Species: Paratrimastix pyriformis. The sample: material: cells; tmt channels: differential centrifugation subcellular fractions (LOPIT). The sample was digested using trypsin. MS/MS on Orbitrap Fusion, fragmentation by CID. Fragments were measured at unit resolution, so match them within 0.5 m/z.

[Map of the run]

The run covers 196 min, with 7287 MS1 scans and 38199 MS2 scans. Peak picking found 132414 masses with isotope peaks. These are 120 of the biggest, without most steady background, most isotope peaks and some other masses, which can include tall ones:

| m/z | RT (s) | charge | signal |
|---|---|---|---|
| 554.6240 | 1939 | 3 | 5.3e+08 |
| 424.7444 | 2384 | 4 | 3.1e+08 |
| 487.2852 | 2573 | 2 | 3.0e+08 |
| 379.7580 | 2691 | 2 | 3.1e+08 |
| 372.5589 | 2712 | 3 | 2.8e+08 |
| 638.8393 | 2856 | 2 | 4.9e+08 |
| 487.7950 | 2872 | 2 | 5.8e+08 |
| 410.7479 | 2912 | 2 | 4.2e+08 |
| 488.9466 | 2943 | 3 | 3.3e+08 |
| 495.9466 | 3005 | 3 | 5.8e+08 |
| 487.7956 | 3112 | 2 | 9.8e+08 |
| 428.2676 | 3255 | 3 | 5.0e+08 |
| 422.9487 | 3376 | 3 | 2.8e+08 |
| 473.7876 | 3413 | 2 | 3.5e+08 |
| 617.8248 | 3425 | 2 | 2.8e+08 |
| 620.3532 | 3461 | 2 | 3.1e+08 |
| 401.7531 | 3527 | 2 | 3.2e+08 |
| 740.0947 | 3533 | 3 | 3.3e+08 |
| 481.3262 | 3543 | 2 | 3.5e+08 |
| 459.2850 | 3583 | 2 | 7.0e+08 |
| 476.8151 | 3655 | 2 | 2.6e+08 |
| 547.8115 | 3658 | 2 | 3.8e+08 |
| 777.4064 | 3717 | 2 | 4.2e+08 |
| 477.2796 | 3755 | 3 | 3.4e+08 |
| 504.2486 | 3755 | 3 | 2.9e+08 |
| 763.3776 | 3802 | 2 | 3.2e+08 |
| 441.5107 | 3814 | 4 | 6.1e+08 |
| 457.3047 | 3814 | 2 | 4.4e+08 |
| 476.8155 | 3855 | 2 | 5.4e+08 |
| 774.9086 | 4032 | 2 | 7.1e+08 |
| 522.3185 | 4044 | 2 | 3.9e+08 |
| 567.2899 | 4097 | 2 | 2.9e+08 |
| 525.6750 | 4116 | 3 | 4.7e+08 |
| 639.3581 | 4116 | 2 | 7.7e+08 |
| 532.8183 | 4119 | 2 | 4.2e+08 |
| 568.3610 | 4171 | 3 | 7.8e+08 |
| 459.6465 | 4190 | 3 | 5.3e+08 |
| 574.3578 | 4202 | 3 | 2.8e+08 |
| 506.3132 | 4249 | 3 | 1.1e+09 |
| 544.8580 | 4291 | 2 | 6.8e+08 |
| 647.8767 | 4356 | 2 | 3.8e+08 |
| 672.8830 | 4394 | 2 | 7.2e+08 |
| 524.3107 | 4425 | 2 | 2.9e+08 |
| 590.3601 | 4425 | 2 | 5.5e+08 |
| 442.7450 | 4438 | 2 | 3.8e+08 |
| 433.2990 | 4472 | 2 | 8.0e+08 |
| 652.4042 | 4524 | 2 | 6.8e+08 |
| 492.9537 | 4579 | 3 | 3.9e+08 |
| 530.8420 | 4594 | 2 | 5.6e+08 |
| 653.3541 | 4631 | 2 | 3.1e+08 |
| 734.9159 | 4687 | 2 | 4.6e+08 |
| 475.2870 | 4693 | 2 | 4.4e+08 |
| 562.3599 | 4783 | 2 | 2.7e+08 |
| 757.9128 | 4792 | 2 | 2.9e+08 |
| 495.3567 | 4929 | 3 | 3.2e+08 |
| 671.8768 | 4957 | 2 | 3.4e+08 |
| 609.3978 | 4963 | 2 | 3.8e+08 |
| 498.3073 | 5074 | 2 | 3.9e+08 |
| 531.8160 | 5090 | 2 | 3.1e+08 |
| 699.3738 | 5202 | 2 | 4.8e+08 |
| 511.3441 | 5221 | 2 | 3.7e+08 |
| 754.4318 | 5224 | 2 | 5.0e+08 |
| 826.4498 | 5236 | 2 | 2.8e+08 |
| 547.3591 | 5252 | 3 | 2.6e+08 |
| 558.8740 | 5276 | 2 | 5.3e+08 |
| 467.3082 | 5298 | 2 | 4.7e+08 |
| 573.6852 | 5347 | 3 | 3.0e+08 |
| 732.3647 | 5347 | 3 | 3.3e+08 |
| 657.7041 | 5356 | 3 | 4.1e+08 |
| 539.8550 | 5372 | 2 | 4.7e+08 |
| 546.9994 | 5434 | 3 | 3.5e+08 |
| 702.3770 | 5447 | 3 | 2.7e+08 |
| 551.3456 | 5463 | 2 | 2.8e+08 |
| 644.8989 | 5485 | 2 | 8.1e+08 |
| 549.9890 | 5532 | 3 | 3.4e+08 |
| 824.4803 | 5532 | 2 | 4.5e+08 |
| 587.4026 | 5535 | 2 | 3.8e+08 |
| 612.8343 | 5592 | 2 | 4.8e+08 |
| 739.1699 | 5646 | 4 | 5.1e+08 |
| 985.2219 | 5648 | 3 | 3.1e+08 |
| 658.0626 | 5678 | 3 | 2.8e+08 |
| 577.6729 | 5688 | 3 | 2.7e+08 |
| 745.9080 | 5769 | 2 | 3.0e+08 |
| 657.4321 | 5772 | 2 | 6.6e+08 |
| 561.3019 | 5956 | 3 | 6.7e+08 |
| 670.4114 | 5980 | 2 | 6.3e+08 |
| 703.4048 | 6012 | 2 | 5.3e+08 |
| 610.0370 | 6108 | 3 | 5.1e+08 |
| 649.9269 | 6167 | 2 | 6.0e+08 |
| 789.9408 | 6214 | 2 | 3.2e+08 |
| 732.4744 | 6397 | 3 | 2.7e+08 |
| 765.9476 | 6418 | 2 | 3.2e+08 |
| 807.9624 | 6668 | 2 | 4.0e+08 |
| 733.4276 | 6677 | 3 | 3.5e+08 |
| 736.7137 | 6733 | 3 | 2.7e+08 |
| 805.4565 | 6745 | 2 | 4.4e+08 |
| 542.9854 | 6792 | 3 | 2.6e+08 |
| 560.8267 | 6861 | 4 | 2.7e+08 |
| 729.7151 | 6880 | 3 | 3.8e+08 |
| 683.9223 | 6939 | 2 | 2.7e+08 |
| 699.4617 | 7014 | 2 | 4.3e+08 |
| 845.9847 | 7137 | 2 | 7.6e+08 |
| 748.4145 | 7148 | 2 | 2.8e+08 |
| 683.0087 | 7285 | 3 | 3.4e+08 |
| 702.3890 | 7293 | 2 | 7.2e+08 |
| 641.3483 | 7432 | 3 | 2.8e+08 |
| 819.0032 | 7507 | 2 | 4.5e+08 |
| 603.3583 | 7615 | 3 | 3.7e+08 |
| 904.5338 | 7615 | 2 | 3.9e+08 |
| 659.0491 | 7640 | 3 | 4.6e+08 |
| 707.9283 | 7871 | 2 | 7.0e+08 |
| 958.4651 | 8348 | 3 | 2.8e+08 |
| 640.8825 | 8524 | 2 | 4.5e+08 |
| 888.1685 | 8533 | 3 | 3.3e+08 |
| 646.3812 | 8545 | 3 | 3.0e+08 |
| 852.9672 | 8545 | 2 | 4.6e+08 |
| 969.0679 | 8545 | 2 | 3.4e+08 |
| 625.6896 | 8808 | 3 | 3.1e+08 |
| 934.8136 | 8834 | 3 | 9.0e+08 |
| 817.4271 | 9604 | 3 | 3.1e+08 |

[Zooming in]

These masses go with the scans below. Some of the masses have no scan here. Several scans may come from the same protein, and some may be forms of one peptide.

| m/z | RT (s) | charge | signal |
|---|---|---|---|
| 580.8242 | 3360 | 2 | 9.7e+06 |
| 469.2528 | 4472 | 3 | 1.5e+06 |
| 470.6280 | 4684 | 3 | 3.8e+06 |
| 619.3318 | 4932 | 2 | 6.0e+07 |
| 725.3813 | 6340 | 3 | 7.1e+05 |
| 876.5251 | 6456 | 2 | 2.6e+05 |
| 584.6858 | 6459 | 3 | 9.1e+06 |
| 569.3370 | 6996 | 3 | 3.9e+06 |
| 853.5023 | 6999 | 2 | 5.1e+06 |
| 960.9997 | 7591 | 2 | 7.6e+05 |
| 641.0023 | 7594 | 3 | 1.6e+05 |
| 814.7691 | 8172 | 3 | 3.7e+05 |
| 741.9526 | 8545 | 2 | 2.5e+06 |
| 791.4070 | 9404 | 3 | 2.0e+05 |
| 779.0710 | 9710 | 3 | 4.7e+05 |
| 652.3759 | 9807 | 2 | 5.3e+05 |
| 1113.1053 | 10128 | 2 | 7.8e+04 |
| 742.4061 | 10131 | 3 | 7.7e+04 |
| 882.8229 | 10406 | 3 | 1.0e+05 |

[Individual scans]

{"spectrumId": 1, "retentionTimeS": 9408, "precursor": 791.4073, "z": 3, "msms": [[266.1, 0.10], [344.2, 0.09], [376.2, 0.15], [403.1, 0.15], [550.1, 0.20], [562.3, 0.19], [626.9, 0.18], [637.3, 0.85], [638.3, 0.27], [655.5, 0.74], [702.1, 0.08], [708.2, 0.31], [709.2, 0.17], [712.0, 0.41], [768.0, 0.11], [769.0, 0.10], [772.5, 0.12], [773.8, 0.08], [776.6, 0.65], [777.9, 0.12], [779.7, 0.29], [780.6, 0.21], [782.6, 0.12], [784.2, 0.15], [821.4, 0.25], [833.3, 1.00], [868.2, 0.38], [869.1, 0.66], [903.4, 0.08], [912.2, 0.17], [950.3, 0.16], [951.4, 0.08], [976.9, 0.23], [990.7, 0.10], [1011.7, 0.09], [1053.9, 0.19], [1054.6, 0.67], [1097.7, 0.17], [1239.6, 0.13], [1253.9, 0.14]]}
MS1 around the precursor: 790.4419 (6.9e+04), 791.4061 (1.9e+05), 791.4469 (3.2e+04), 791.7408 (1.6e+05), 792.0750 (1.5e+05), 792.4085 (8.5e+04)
Top candidate: [+229.1629]-VLLDNPELEGLELASFHSC[+57.0215] 0.99
What each peak is: 266.1: y(2), 403.1: y(3), 550.1: y(4), 637.3: y(5), 708.2: y(6), 821.4: y(7), 950.3: y(8), 626.9: b(9)^2, 655.5: b(10)^2, 712.0: b(11)^2, 776.6: b(12)^2, 833.3: b(13)^2, 868.2: b(14)^2, 912.2: b(15)^2, 1053.9: b(17)^2, 1097.7: b(18)^2, 638.3: y(5) iso1, 709.2: y(6) iso1, 951.4: y(8) iso1

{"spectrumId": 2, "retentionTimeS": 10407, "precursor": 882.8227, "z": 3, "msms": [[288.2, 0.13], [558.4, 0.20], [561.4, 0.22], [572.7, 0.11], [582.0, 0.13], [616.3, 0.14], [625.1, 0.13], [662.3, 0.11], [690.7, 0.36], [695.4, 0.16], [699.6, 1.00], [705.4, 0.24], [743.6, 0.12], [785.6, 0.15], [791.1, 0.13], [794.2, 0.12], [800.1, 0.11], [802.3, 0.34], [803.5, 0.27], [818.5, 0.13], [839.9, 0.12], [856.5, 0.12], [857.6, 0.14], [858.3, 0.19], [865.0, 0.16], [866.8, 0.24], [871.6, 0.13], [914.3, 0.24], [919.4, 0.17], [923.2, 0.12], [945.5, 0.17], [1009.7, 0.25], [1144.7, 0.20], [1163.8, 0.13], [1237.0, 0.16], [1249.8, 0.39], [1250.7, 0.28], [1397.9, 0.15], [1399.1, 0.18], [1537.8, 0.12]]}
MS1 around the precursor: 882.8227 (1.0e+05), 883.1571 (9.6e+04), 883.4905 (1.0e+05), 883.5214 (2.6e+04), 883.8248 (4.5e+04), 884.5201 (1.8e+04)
Top candidate: [+229.1629]-NTIFLTN[+0.9840]GASPGVQTILQC[+57.0215]LIR 0.80 or something unlisted 0.20
What each peak is: 288.2: y(2), 561.4: y(4), 802.3: y(6), 1144.7: y(9), 1397.9: y(12), 699.6: y(12)^2, 558.4: b(3), 705.4: b(4), 818.5: b(5), 919.4: b(6), 582.0: b(9)^2, 1249.8: b(10), 866.8: b(15)^2, 923.2: b(16)^2, 1237.0: b(21)^2, 690.7: y(12)-H2O^2, 857.6: b(15)-H2O^2, 1250.7: b(10) iso1

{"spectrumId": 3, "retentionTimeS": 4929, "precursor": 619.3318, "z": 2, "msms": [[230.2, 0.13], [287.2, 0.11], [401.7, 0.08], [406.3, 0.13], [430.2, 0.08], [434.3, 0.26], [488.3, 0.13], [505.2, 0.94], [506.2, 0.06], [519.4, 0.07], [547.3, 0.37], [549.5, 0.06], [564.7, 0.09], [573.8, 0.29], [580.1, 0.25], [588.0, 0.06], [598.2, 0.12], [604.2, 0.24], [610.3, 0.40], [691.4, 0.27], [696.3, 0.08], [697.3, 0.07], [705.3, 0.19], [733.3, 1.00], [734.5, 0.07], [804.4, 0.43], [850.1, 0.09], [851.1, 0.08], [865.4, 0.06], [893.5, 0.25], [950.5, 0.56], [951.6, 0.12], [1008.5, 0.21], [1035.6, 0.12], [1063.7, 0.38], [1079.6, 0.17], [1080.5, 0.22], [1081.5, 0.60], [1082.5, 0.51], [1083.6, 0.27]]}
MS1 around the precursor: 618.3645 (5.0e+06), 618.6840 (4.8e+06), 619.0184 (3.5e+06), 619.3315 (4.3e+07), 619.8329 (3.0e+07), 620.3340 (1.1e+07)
Top candidate: [+229.1629]-GFLGEC[+57.0215]GIR 0.99
What each peak is: 505.2: y(4), 691.4: y(6), 804.4: y(7), 287.2: b(1), 434.3: b(2), 547.3: b(3), 604.2: b(4), 733.3: b(5), 893.5: b(6), 950.5: b(7), 1063.7: b(8), 488.3: y(4)-NH3, 406.3: a(2), 519.4: a(3), 865.4: a(6), 1035.6: a(8), 610.3: precursor-H2O^2, 506.2: y(4) iso1, 734.5: b(5) iso1

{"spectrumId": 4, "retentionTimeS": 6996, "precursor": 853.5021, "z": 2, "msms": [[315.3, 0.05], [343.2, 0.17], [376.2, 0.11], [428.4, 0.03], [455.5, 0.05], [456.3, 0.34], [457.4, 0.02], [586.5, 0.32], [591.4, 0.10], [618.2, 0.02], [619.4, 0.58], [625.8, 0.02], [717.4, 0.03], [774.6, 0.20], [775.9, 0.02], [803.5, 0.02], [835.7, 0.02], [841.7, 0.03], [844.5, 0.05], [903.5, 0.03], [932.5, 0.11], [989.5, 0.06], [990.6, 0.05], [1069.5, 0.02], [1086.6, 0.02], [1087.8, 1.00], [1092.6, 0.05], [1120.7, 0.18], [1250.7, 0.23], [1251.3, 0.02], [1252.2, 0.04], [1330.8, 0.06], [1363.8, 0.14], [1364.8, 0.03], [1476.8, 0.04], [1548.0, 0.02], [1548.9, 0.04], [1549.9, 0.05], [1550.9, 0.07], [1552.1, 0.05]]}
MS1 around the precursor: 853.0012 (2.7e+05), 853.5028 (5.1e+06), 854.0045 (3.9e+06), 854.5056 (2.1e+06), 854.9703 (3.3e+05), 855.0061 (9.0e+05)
Top candidate: [+229.1629]-LLYPSEGMPIK[+229.1629] 0.99
What each peak is: 376.2: y(1), 586.5: y(3), 717.4: y(4), 774.6: y(5), 903.5: y(6), 1087.8: y(8), 1250.7: y(9), 1363.8: y(10), 343.2: b(1), 456.3: b(2), 619.4: b(3), 803.5: b(5), 932.5: b(6), 989.5: b(7), 1120.7: b(8), 1330.8: b(10), 1069.5: y(8)-H2O, 315.3: a(1), 428.4: a(2), 591.4: a(3), 1092.6: a(8), 844.5: precursor-H2O^2, 457.4: b(2) iso1, 1364.8: y(10) iso1

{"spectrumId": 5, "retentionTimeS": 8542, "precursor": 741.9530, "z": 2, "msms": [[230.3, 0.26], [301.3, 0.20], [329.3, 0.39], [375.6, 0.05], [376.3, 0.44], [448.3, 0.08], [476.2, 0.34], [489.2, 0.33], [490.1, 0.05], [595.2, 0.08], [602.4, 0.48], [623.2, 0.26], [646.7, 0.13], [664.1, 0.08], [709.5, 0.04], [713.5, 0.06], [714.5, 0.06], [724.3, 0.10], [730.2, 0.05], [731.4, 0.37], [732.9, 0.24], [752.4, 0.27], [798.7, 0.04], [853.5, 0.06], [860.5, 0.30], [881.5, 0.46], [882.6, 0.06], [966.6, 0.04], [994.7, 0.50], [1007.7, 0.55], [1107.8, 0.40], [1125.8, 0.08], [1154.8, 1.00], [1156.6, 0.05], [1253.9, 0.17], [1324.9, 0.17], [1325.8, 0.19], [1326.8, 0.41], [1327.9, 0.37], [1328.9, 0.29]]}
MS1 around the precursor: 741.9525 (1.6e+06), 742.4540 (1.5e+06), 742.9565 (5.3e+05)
Top candidate: [+229.1629]-VFFEELLK[+229.1629] 0.99
What each peak is: 376.3: y(1), 489.2: y(2), 602.4: y(3), 731.4: y(4), 860.5: y(5), 1007.7: y(6), 1154.8: y(7), 329.3: b(1), 476.2: b(2), 623.2: b(3), 752.4: b(4), 881.5: b(5), 994.7: b(6), 1107.8: b(7), 713.5: y(4)-H2O, 714.5: y(4)-NH3, 301.3: a(1), 448.3: a(2), 595.2: a(3), 853.5: a(5), 966.6: a(6), 732.9: precursor-H2O^2, 490.1: y(2) iso1, 882.6: b(5) iso1

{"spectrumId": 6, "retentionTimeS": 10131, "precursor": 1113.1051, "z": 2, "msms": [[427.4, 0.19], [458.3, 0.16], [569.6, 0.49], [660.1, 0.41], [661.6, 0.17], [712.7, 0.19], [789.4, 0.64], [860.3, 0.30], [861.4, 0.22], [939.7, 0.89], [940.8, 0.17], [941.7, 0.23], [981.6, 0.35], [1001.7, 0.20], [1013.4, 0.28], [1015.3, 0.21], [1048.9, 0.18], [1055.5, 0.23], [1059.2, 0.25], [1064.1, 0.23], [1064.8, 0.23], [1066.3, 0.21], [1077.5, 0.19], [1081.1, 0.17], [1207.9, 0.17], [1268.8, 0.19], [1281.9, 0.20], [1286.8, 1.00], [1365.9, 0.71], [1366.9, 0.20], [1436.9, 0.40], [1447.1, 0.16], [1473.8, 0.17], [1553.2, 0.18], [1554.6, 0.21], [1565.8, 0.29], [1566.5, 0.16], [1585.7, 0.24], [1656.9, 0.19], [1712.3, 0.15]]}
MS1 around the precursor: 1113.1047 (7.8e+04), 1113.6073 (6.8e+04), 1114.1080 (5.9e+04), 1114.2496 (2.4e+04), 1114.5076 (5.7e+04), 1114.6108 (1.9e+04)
Top candidate: [+229.1629]-VESDEAPTLDWLAPLLAR 0.90
What each peak is: 569.6: y(5), 939.7: y(8), 1268.8: y(11), 1365.9: y(12), 1436.9: y(13), 1565.8: y(14), 458.3: b(2), 660.1: b(4), 789.4: b(5), 860.3: b(6), 1286.8: b(10), 1585.7: b(12), 1656.9: b(13), 940.8: y(8) iso1, 1366.9: y(12) iso1

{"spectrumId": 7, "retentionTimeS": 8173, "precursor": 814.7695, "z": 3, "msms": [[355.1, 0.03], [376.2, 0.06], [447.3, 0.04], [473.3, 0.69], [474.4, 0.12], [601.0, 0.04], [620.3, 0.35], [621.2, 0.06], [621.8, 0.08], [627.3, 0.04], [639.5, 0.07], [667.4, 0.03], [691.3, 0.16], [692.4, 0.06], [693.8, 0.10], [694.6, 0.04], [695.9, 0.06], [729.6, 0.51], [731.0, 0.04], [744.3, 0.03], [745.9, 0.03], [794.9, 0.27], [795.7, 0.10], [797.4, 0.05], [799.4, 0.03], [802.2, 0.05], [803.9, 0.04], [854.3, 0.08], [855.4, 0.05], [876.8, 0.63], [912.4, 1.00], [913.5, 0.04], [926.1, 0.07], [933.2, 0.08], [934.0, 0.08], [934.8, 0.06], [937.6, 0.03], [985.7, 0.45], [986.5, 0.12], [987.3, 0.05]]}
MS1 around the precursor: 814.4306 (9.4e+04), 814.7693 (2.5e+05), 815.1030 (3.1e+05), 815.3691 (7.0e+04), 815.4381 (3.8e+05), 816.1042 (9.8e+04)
Top candidate: [+229.1629]-LQGVSC[+57.0215]QVVEGAMYAFPK[+229.1629] 0.99
What each peak is: 376.2: y(1), 473.3: y(2), 620.3: y(3), 691.3: y(4), 854.3: y(5), 621.8: y(9)^2, 627.3: b(4), 693.8: b(11)^2, 729.6: b(12)^2, 794.9: b(13)^2, 876.8: b(14)^2, 912.4: b(15)^2, 985.7: b(16)^2, 474.4: y(2) iso1, 621.2: y(3) iso1, 692.4: y(4) iso1, 855.4: y(5) iso1

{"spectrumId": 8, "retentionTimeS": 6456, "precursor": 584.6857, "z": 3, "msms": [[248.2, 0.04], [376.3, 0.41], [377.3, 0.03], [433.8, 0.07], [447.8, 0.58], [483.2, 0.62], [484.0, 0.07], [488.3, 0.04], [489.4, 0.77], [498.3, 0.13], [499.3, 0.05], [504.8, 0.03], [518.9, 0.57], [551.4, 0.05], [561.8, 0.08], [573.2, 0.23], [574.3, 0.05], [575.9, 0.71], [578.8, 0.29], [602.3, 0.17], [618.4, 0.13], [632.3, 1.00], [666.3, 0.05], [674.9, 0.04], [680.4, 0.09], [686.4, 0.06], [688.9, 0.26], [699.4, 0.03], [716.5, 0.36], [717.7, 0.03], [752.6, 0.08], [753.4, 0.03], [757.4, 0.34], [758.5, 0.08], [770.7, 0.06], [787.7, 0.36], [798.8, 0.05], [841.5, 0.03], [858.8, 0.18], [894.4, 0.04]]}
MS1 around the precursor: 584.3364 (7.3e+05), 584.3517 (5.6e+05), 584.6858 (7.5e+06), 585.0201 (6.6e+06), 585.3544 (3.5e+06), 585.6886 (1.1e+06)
Top candidate: [+229.1629]-DIDIAHAANLIK[+229.1629] 0.99
What each peak is: 376.3: y(1), 489.4: y(2), 602.3: y(3), 716.5: y(4), 787.7: y(5), 858.8: y(6), 498.3: y(7)^2, 573.2: b(3), 686.4: b(4), 757.4: b(5), 894.4: b(6), 447.8: b(6)^2, 483.2: b(7)^2, 518.9: b(8)^2, 575.9: b(9)^2, 632.3: b(10)^2, 688.9: b(11)^2, 699.4: y(4)-NH3, 841.5: y(6)-NH3, 578.8: precursor-H2O^3, 377.3: y(1) iso1, 574.3: b(3) iso1, 758.5: b(5) iso1

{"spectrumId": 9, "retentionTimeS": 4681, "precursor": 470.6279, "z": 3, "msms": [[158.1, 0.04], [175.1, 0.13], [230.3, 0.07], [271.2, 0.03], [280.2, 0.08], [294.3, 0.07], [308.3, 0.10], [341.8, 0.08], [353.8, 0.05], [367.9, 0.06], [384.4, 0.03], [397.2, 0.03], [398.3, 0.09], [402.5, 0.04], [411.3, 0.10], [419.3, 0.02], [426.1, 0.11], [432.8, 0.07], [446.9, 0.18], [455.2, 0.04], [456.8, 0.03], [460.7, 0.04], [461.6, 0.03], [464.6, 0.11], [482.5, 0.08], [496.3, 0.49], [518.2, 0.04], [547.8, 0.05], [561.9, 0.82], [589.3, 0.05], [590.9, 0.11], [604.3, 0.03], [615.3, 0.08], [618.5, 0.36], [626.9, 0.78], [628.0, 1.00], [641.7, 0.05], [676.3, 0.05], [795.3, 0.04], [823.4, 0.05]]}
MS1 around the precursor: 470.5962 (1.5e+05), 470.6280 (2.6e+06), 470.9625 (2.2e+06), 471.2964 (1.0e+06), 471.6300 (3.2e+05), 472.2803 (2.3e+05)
Top candidate: [+229.1629]-K[+229.1629]FSAVMLR 0.99
What each peak is: 175.1: y(1), 419.3: y(3), 518.2: y(4), 589.3: y(5), 676.3: y(6), 823.4: y(7), 294.3: b(1)^2, 367.9: b(2)^2, 411.3: b(3)^2, 446.9: b(4)^2, 496.3: b(5)^2, 561.9: b(6)^2, 618.5: b(7)^2, 158.1: y(1)-NH3, 271.2: y(2)-NH3, 464.6: precursor-H2O^3

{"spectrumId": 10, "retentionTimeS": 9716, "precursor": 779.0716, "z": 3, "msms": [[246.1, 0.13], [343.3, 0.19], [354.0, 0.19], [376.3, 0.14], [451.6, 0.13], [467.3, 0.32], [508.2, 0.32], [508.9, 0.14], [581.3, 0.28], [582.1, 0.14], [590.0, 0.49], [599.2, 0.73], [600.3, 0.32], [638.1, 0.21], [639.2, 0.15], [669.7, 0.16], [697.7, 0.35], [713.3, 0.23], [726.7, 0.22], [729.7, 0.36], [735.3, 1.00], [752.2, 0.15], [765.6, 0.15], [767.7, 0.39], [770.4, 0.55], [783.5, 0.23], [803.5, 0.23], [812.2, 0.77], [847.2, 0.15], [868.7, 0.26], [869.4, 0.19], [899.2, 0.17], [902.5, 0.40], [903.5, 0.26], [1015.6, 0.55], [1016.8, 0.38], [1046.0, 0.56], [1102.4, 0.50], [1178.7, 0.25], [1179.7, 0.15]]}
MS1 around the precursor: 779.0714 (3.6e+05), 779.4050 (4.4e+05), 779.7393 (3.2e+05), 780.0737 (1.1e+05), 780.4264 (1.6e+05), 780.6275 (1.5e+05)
Top candidate: [+229.1629]-LPFSEVIYC[+57.0215]NIGNPQQLN 0.99
What each peak is: 246.1: y(2), 599.2: y(5), 713.3: y(6), 770.4: y(7), 343.3: b(1), 803.5: b(5), 902.5: b(6), 1015.6: b(7), 1178.7: b(8), 669.7: b(9)^2, 783.5: b(11)^2, 812.2: b(12)^2, 869.4: b(13)^2, 1046.0: b(16)^2, 1102.4: b(17)^2, 581.3: y(5)-H2O, 600.3: y(5) iso1, 903.5: b(6) iso1, 1016.8: b(7) iso1, 1179.7: b(8) iso1

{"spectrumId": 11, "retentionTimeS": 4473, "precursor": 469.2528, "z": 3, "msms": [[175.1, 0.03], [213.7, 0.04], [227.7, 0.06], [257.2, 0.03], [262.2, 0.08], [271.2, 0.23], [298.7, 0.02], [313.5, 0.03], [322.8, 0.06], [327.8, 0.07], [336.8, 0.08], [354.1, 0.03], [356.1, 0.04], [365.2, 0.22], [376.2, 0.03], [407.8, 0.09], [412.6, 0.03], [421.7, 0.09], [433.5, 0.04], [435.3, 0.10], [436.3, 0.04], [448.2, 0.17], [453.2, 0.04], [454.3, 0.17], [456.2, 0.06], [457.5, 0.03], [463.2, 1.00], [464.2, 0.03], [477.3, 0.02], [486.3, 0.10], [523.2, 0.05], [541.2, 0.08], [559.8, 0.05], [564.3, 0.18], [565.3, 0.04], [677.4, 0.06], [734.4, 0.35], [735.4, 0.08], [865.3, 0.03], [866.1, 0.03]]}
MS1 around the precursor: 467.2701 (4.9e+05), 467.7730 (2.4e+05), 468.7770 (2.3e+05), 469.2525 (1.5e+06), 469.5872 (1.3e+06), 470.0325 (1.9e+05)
Top candidate: [+229.1629]-SHSMGLEFIR 0.99
What each peak is: 175.1: y(1), 435.3: y(3), 564.3: y(4), 677.4: y(5), 734.4: y(6), 454.3: b(2), 227.7: b(2)^2, 541.2: b(3), 336.8: b(4)^2, 365.2: b(5)^2, 421.7: b(6)^2, 486.3: b(7)^2, 559.8: b(8)^2, 523.2: b(3)-H2O, 271.2: b(3)^2 or y(2)-NH3, 463.2: precursor-H2O^3, 565.3: y(4) iso1, 735.4: y(6) iso1

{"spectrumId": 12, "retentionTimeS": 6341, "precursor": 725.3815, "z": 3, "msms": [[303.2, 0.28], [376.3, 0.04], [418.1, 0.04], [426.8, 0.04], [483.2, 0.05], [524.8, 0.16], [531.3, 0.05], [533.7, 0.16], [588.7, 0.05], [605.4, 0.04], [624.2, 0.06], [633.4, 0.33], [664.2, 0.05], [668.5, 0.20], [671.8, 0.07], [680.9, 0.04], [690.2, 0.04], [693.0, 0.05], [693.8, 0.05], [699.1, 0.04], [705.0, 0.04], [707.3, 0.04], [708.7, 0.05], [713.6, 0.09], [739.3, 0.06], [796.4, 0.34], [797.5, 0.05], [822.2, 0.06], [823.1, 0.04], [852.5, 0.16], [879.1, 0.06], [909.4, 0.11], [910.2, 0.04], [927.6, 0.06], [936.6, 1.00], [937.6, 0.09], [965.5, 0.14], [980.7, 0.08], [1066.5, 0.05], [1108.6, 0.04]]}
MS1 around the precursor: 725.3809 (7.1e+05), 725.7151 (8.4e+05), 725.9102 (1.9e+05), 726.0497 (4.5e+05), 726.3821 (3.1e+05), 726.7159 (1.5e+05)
Top candidate: [+229.1629]-TTMTMGLTQALGAHLDQR 0.99
What each peak is: 303.2: y(2), 418.1: y(3), 531.3: y(4), 668.5: y(5), 739.3: y(6), 796.4: y(7), 909.4: y(8), 1108.6: y(10), 605.4: y(11)^2, 664.2: b(4), 852.5: b(6), 965.5: b(7), 1066.5: b(8), 533.7: b(8)^2, 633.4: b(10)^2, 879.1: b(15)^2, 936.6: b(16)^2, 680.9: b(11)-H2O^2, 797.5: y(7) iso1

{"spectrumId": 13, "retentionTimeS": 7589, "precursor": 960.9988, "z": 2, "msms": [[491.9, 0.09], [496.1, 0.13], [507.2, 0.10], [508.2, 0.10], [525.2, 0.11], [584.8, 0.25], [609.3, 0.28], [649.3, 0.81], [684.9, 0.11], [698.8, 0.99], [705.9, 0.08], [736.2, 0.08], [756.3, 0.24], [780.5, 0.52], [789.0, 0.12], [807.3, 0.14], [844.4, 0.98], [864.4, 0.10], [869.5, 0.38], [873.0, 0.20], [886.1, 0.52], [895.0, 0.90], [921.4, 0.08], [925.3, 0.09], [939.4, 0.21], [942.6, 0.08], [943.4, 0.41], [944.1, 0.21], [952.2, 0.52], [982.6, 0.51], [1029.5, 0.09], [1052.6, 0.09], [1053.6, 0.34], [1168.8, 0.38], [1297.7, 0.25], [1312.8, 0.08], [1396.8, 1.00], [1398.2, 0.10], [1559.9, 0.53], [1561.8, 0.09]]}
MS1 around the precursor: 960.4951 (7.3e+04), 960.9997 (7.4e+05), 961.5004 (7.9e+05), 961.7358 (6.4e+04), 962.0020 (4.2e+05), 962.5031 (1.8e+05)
Top candidate: [+229.1629]-EHIFLLADEVYQTN 0.99
What each peak is: 525.2: y(4), 939.4: y(8), 1052.6: y(9), 1312.8: y(11), 609.3: b(3), 756.3: b(4), 869.5: b(5), 982.6: b(6), 1053.6: b(7), 1168.8: b(8), 584.8: b(8)^2, 1297.7: b(9), 649.3: b(9)^2, 1396.8: b(10), 698.8: b(10)^2, 1559.9: b(11), 780.5: b(11)^2, 844.4: b(12)^2, 895.0: b(13)^2, 507.2: y(4)-H2O, 508.2: y(4)-NH3, 921.4: y(8)-H2O, 952.2: precursor-H2O^2

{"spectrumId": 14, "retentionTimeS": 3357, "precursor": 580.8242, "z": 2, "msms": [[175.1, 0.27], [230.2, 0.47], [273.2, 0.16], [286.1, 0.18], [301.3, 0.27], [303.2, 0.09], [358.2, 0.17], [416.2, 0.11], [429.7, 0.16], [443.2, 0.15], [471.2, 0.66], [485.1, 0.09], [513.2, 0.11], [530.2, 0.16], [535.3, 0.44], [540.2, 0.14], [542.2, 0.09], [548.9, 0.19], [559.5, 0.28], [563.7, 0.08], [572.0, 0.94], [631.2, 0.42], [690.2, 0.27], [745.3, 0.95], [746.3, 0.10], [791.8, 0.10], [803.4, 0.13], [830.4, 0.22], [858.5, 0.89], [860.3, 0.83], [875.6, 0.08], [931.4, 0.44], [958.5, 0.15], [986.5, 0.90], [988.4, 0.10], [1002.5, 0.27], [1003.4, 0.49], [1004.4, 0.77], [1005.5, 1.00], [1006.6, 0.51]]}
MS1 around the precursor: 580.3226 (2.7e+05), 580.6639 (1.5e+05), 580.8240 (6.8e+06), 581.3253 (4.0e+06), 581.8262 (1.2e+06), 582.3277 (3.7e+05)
Top candidate: [+229.1629]-AGLC[+57.0215]NLQR 0.99
What each peak is: 175.1: y(1), 303.2: y(2), 416.2: y(3), 530.2: y(4), 690.2: y(5), 803.4: y(6), 860.3: y(7), 301.3: b(1), 358.2: b(2), 471.2: b(3), 631.2: b(4), 745.3: b(5), 858.5: b(6), 986.5: b(7), 286.1: y(2)-NH3, 513.2: y(4)-NH3, 273.2: a(1), 443.2: a(3), 830.4: a(6), 572.0: precursor-H2O^2, 746.3: b(5) iso1

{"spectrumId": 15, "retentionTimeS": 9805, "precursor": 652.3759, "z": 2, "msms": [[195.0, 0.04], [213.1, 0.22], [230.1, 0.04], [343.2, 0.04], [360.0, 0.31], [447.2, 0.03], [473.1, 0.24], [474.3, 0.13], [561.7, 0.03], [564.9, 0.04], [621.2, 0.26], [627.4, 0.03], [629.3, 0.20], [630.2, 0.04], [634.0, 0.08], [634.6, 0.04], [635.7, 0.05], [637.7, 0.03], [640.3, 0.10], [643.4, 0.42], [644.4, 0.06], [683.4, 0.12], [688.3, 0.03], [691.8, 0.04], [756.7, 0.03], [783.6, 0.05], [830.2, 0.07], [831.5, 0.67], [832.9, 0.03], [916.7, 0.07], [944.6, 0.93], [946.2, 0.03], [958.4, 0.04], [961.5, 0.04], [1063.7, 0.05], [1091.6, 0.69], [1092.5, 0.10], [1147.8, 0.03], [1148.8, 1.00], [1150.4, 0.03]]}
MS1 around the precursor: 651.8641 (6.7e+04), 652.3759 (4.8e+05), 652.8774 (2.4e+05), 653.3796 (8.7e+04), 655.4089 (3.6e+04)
Top candidate: [+229.1629]-LMFPLLFGH 0.99
What each peak is: 213.1: y(2), 360.0: y(3), 473.1: y(4), 683.4: y(6), 961.5: y(8), 343.2: b(1), 621.2: b(3), 831.5: b(5), 944.6: b(6), 1091.6: b(7), 1148.8: b(8), 195.0: y(2)-H2O, 643.4: precursor-H2O^2, 1092.5: b(7) iso1

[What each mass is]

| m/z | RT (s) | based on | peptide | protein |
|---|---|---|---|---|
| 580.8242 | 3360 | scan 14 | [+229.1629]-AGLC[+57.0215]NLQR | formate--tetrahydrofolate ligase (A0ABQ8UMU2) |
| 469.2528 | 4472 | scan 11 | [+229.1629]-SHSMGLEFIR | Alanine transaminase (A0ABQ8UMD4) |
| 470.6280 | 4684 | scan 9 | [+229.1629]-K[+229.1629]FSAVMLR | formate--tetrahydrofolate ligase (A0ABQ8UMU2) |
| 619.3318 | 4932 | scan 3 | [+229.1629]-GFLGEC[+57.0215]GIR | Alanine transaminase (A0ABQ8UMD4) |
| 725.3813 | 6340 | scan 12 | [+229.1629]-TTMTMGLTQALGAHLDQR | formate--tetrahydrofolate ligase (A0ABQ8UMU2) |
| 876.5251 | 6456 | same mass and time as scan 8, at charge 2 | [+229.1629]-DIDIAHAANLIK[+229.1629] | formate--tetrahydrofolate ligase (A0ABQ8UMU2) |
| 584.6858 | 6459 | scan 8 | [+229.1629]-DIDIAHAANLIK[+229.1629] | formate--tetrahydrofolate ligase (A0ABQ8UMU2) |
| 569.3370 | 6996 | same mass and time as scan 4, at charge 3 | [+229.1629]-LLYPSEGMPIK[+229.1629] | formate--tetrahydrofolate ligase (A0ABQ8UMU2) |
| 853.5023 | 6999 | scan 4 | [+229.1629]-LLYPSEGMPIK[+229.1629] | formate--tetrahydrofolate ligase (A0ABQ8UMU2) |
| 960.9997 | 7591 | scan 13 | [+229.1629]-EHIFLLADEVYQTN | Alanine transaminase (A0ABQ8UMD4) |
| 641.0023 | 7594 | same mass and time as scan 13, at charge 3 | [+229.1629]-EHIFLLADEVYQTN | Alanine transaminase (A0ABQ8UMD4) |
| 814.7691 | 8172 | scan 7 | [+229.1629]-LQGVSC[+57.0215]QVVEGAMYAFPK[+229.1629] | Alanine transaminase (A0ABQ8UMD4) |
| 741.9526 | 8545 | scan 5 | [+229.1629]-VFFEELLK[+229.1629] | Importin beta-2 subunit family protein (A0ABQ8UVJ9) |
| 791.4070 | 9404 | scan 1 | [+229.1629]-VLLDNPELEGLELASFHSC[+57.0215] | Alanine transaminase (A0ABQ8UMD4) |
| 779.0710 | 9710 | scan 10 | [+229.1629]-LPFSEVIYC[+57.0215]NIGNPQQLN | Alanine transaminase (A0ABQ8UMD4) |
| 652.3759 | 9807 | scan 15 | [+229.1629]-LMFPLLFGH | Importin beta-2 subunit family protein (A0ABQ8UVJ9) |
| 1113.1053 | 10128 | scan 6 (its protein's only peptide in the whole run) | [+229.1629]-VESDEAPTLDWLAPLLAR | Uncharacterized protein (A0ABQ8UC50) (rests on one peptide) |
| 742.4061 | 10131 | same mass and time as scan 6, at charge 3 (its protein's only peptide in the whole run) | [+229.1629]-VESDEAPTLDWLAPLLAR | Uncharacterized protein (A0ABQ8UC50) (rests on one peptide) |
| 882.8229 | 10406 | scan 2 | [+229.1629]-NTIFLTN[+0.9840]GASPGVQTILQC[+57.0215]LIR (uncertain) | Alanine transaminase (A0ABQ8UMD4), if the peptide is right |

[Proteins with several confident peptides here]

- Scans 1, 3, 7, 10, 11 and 13: 6 peptides of Alanine transaminase (PAPYR_3344, A0ABQ8UMD4). These scans cover residues 44-61, 113-122, 251-264, 278-296, 299-307 and 383-400 of its 479 residues. Scan 2 may belong here too.
- Scans 4, 8, 9, 12 and 14: 5 peptides of formate--tetrahydrofolate ligase (PAPYR_5307, A0ABQ8UMU2). These scans cover residues 8-19, 76-93, 178-185, 410-417 and 517-527 of its 639 residues.
- Scans 5 and 15: 2 peptides of Importin beta-2 subunit family protein (PAPYR_370, A0ABQ8UVJ9). These scans cover residues 367-375 and 898-905 of its 1204 residues.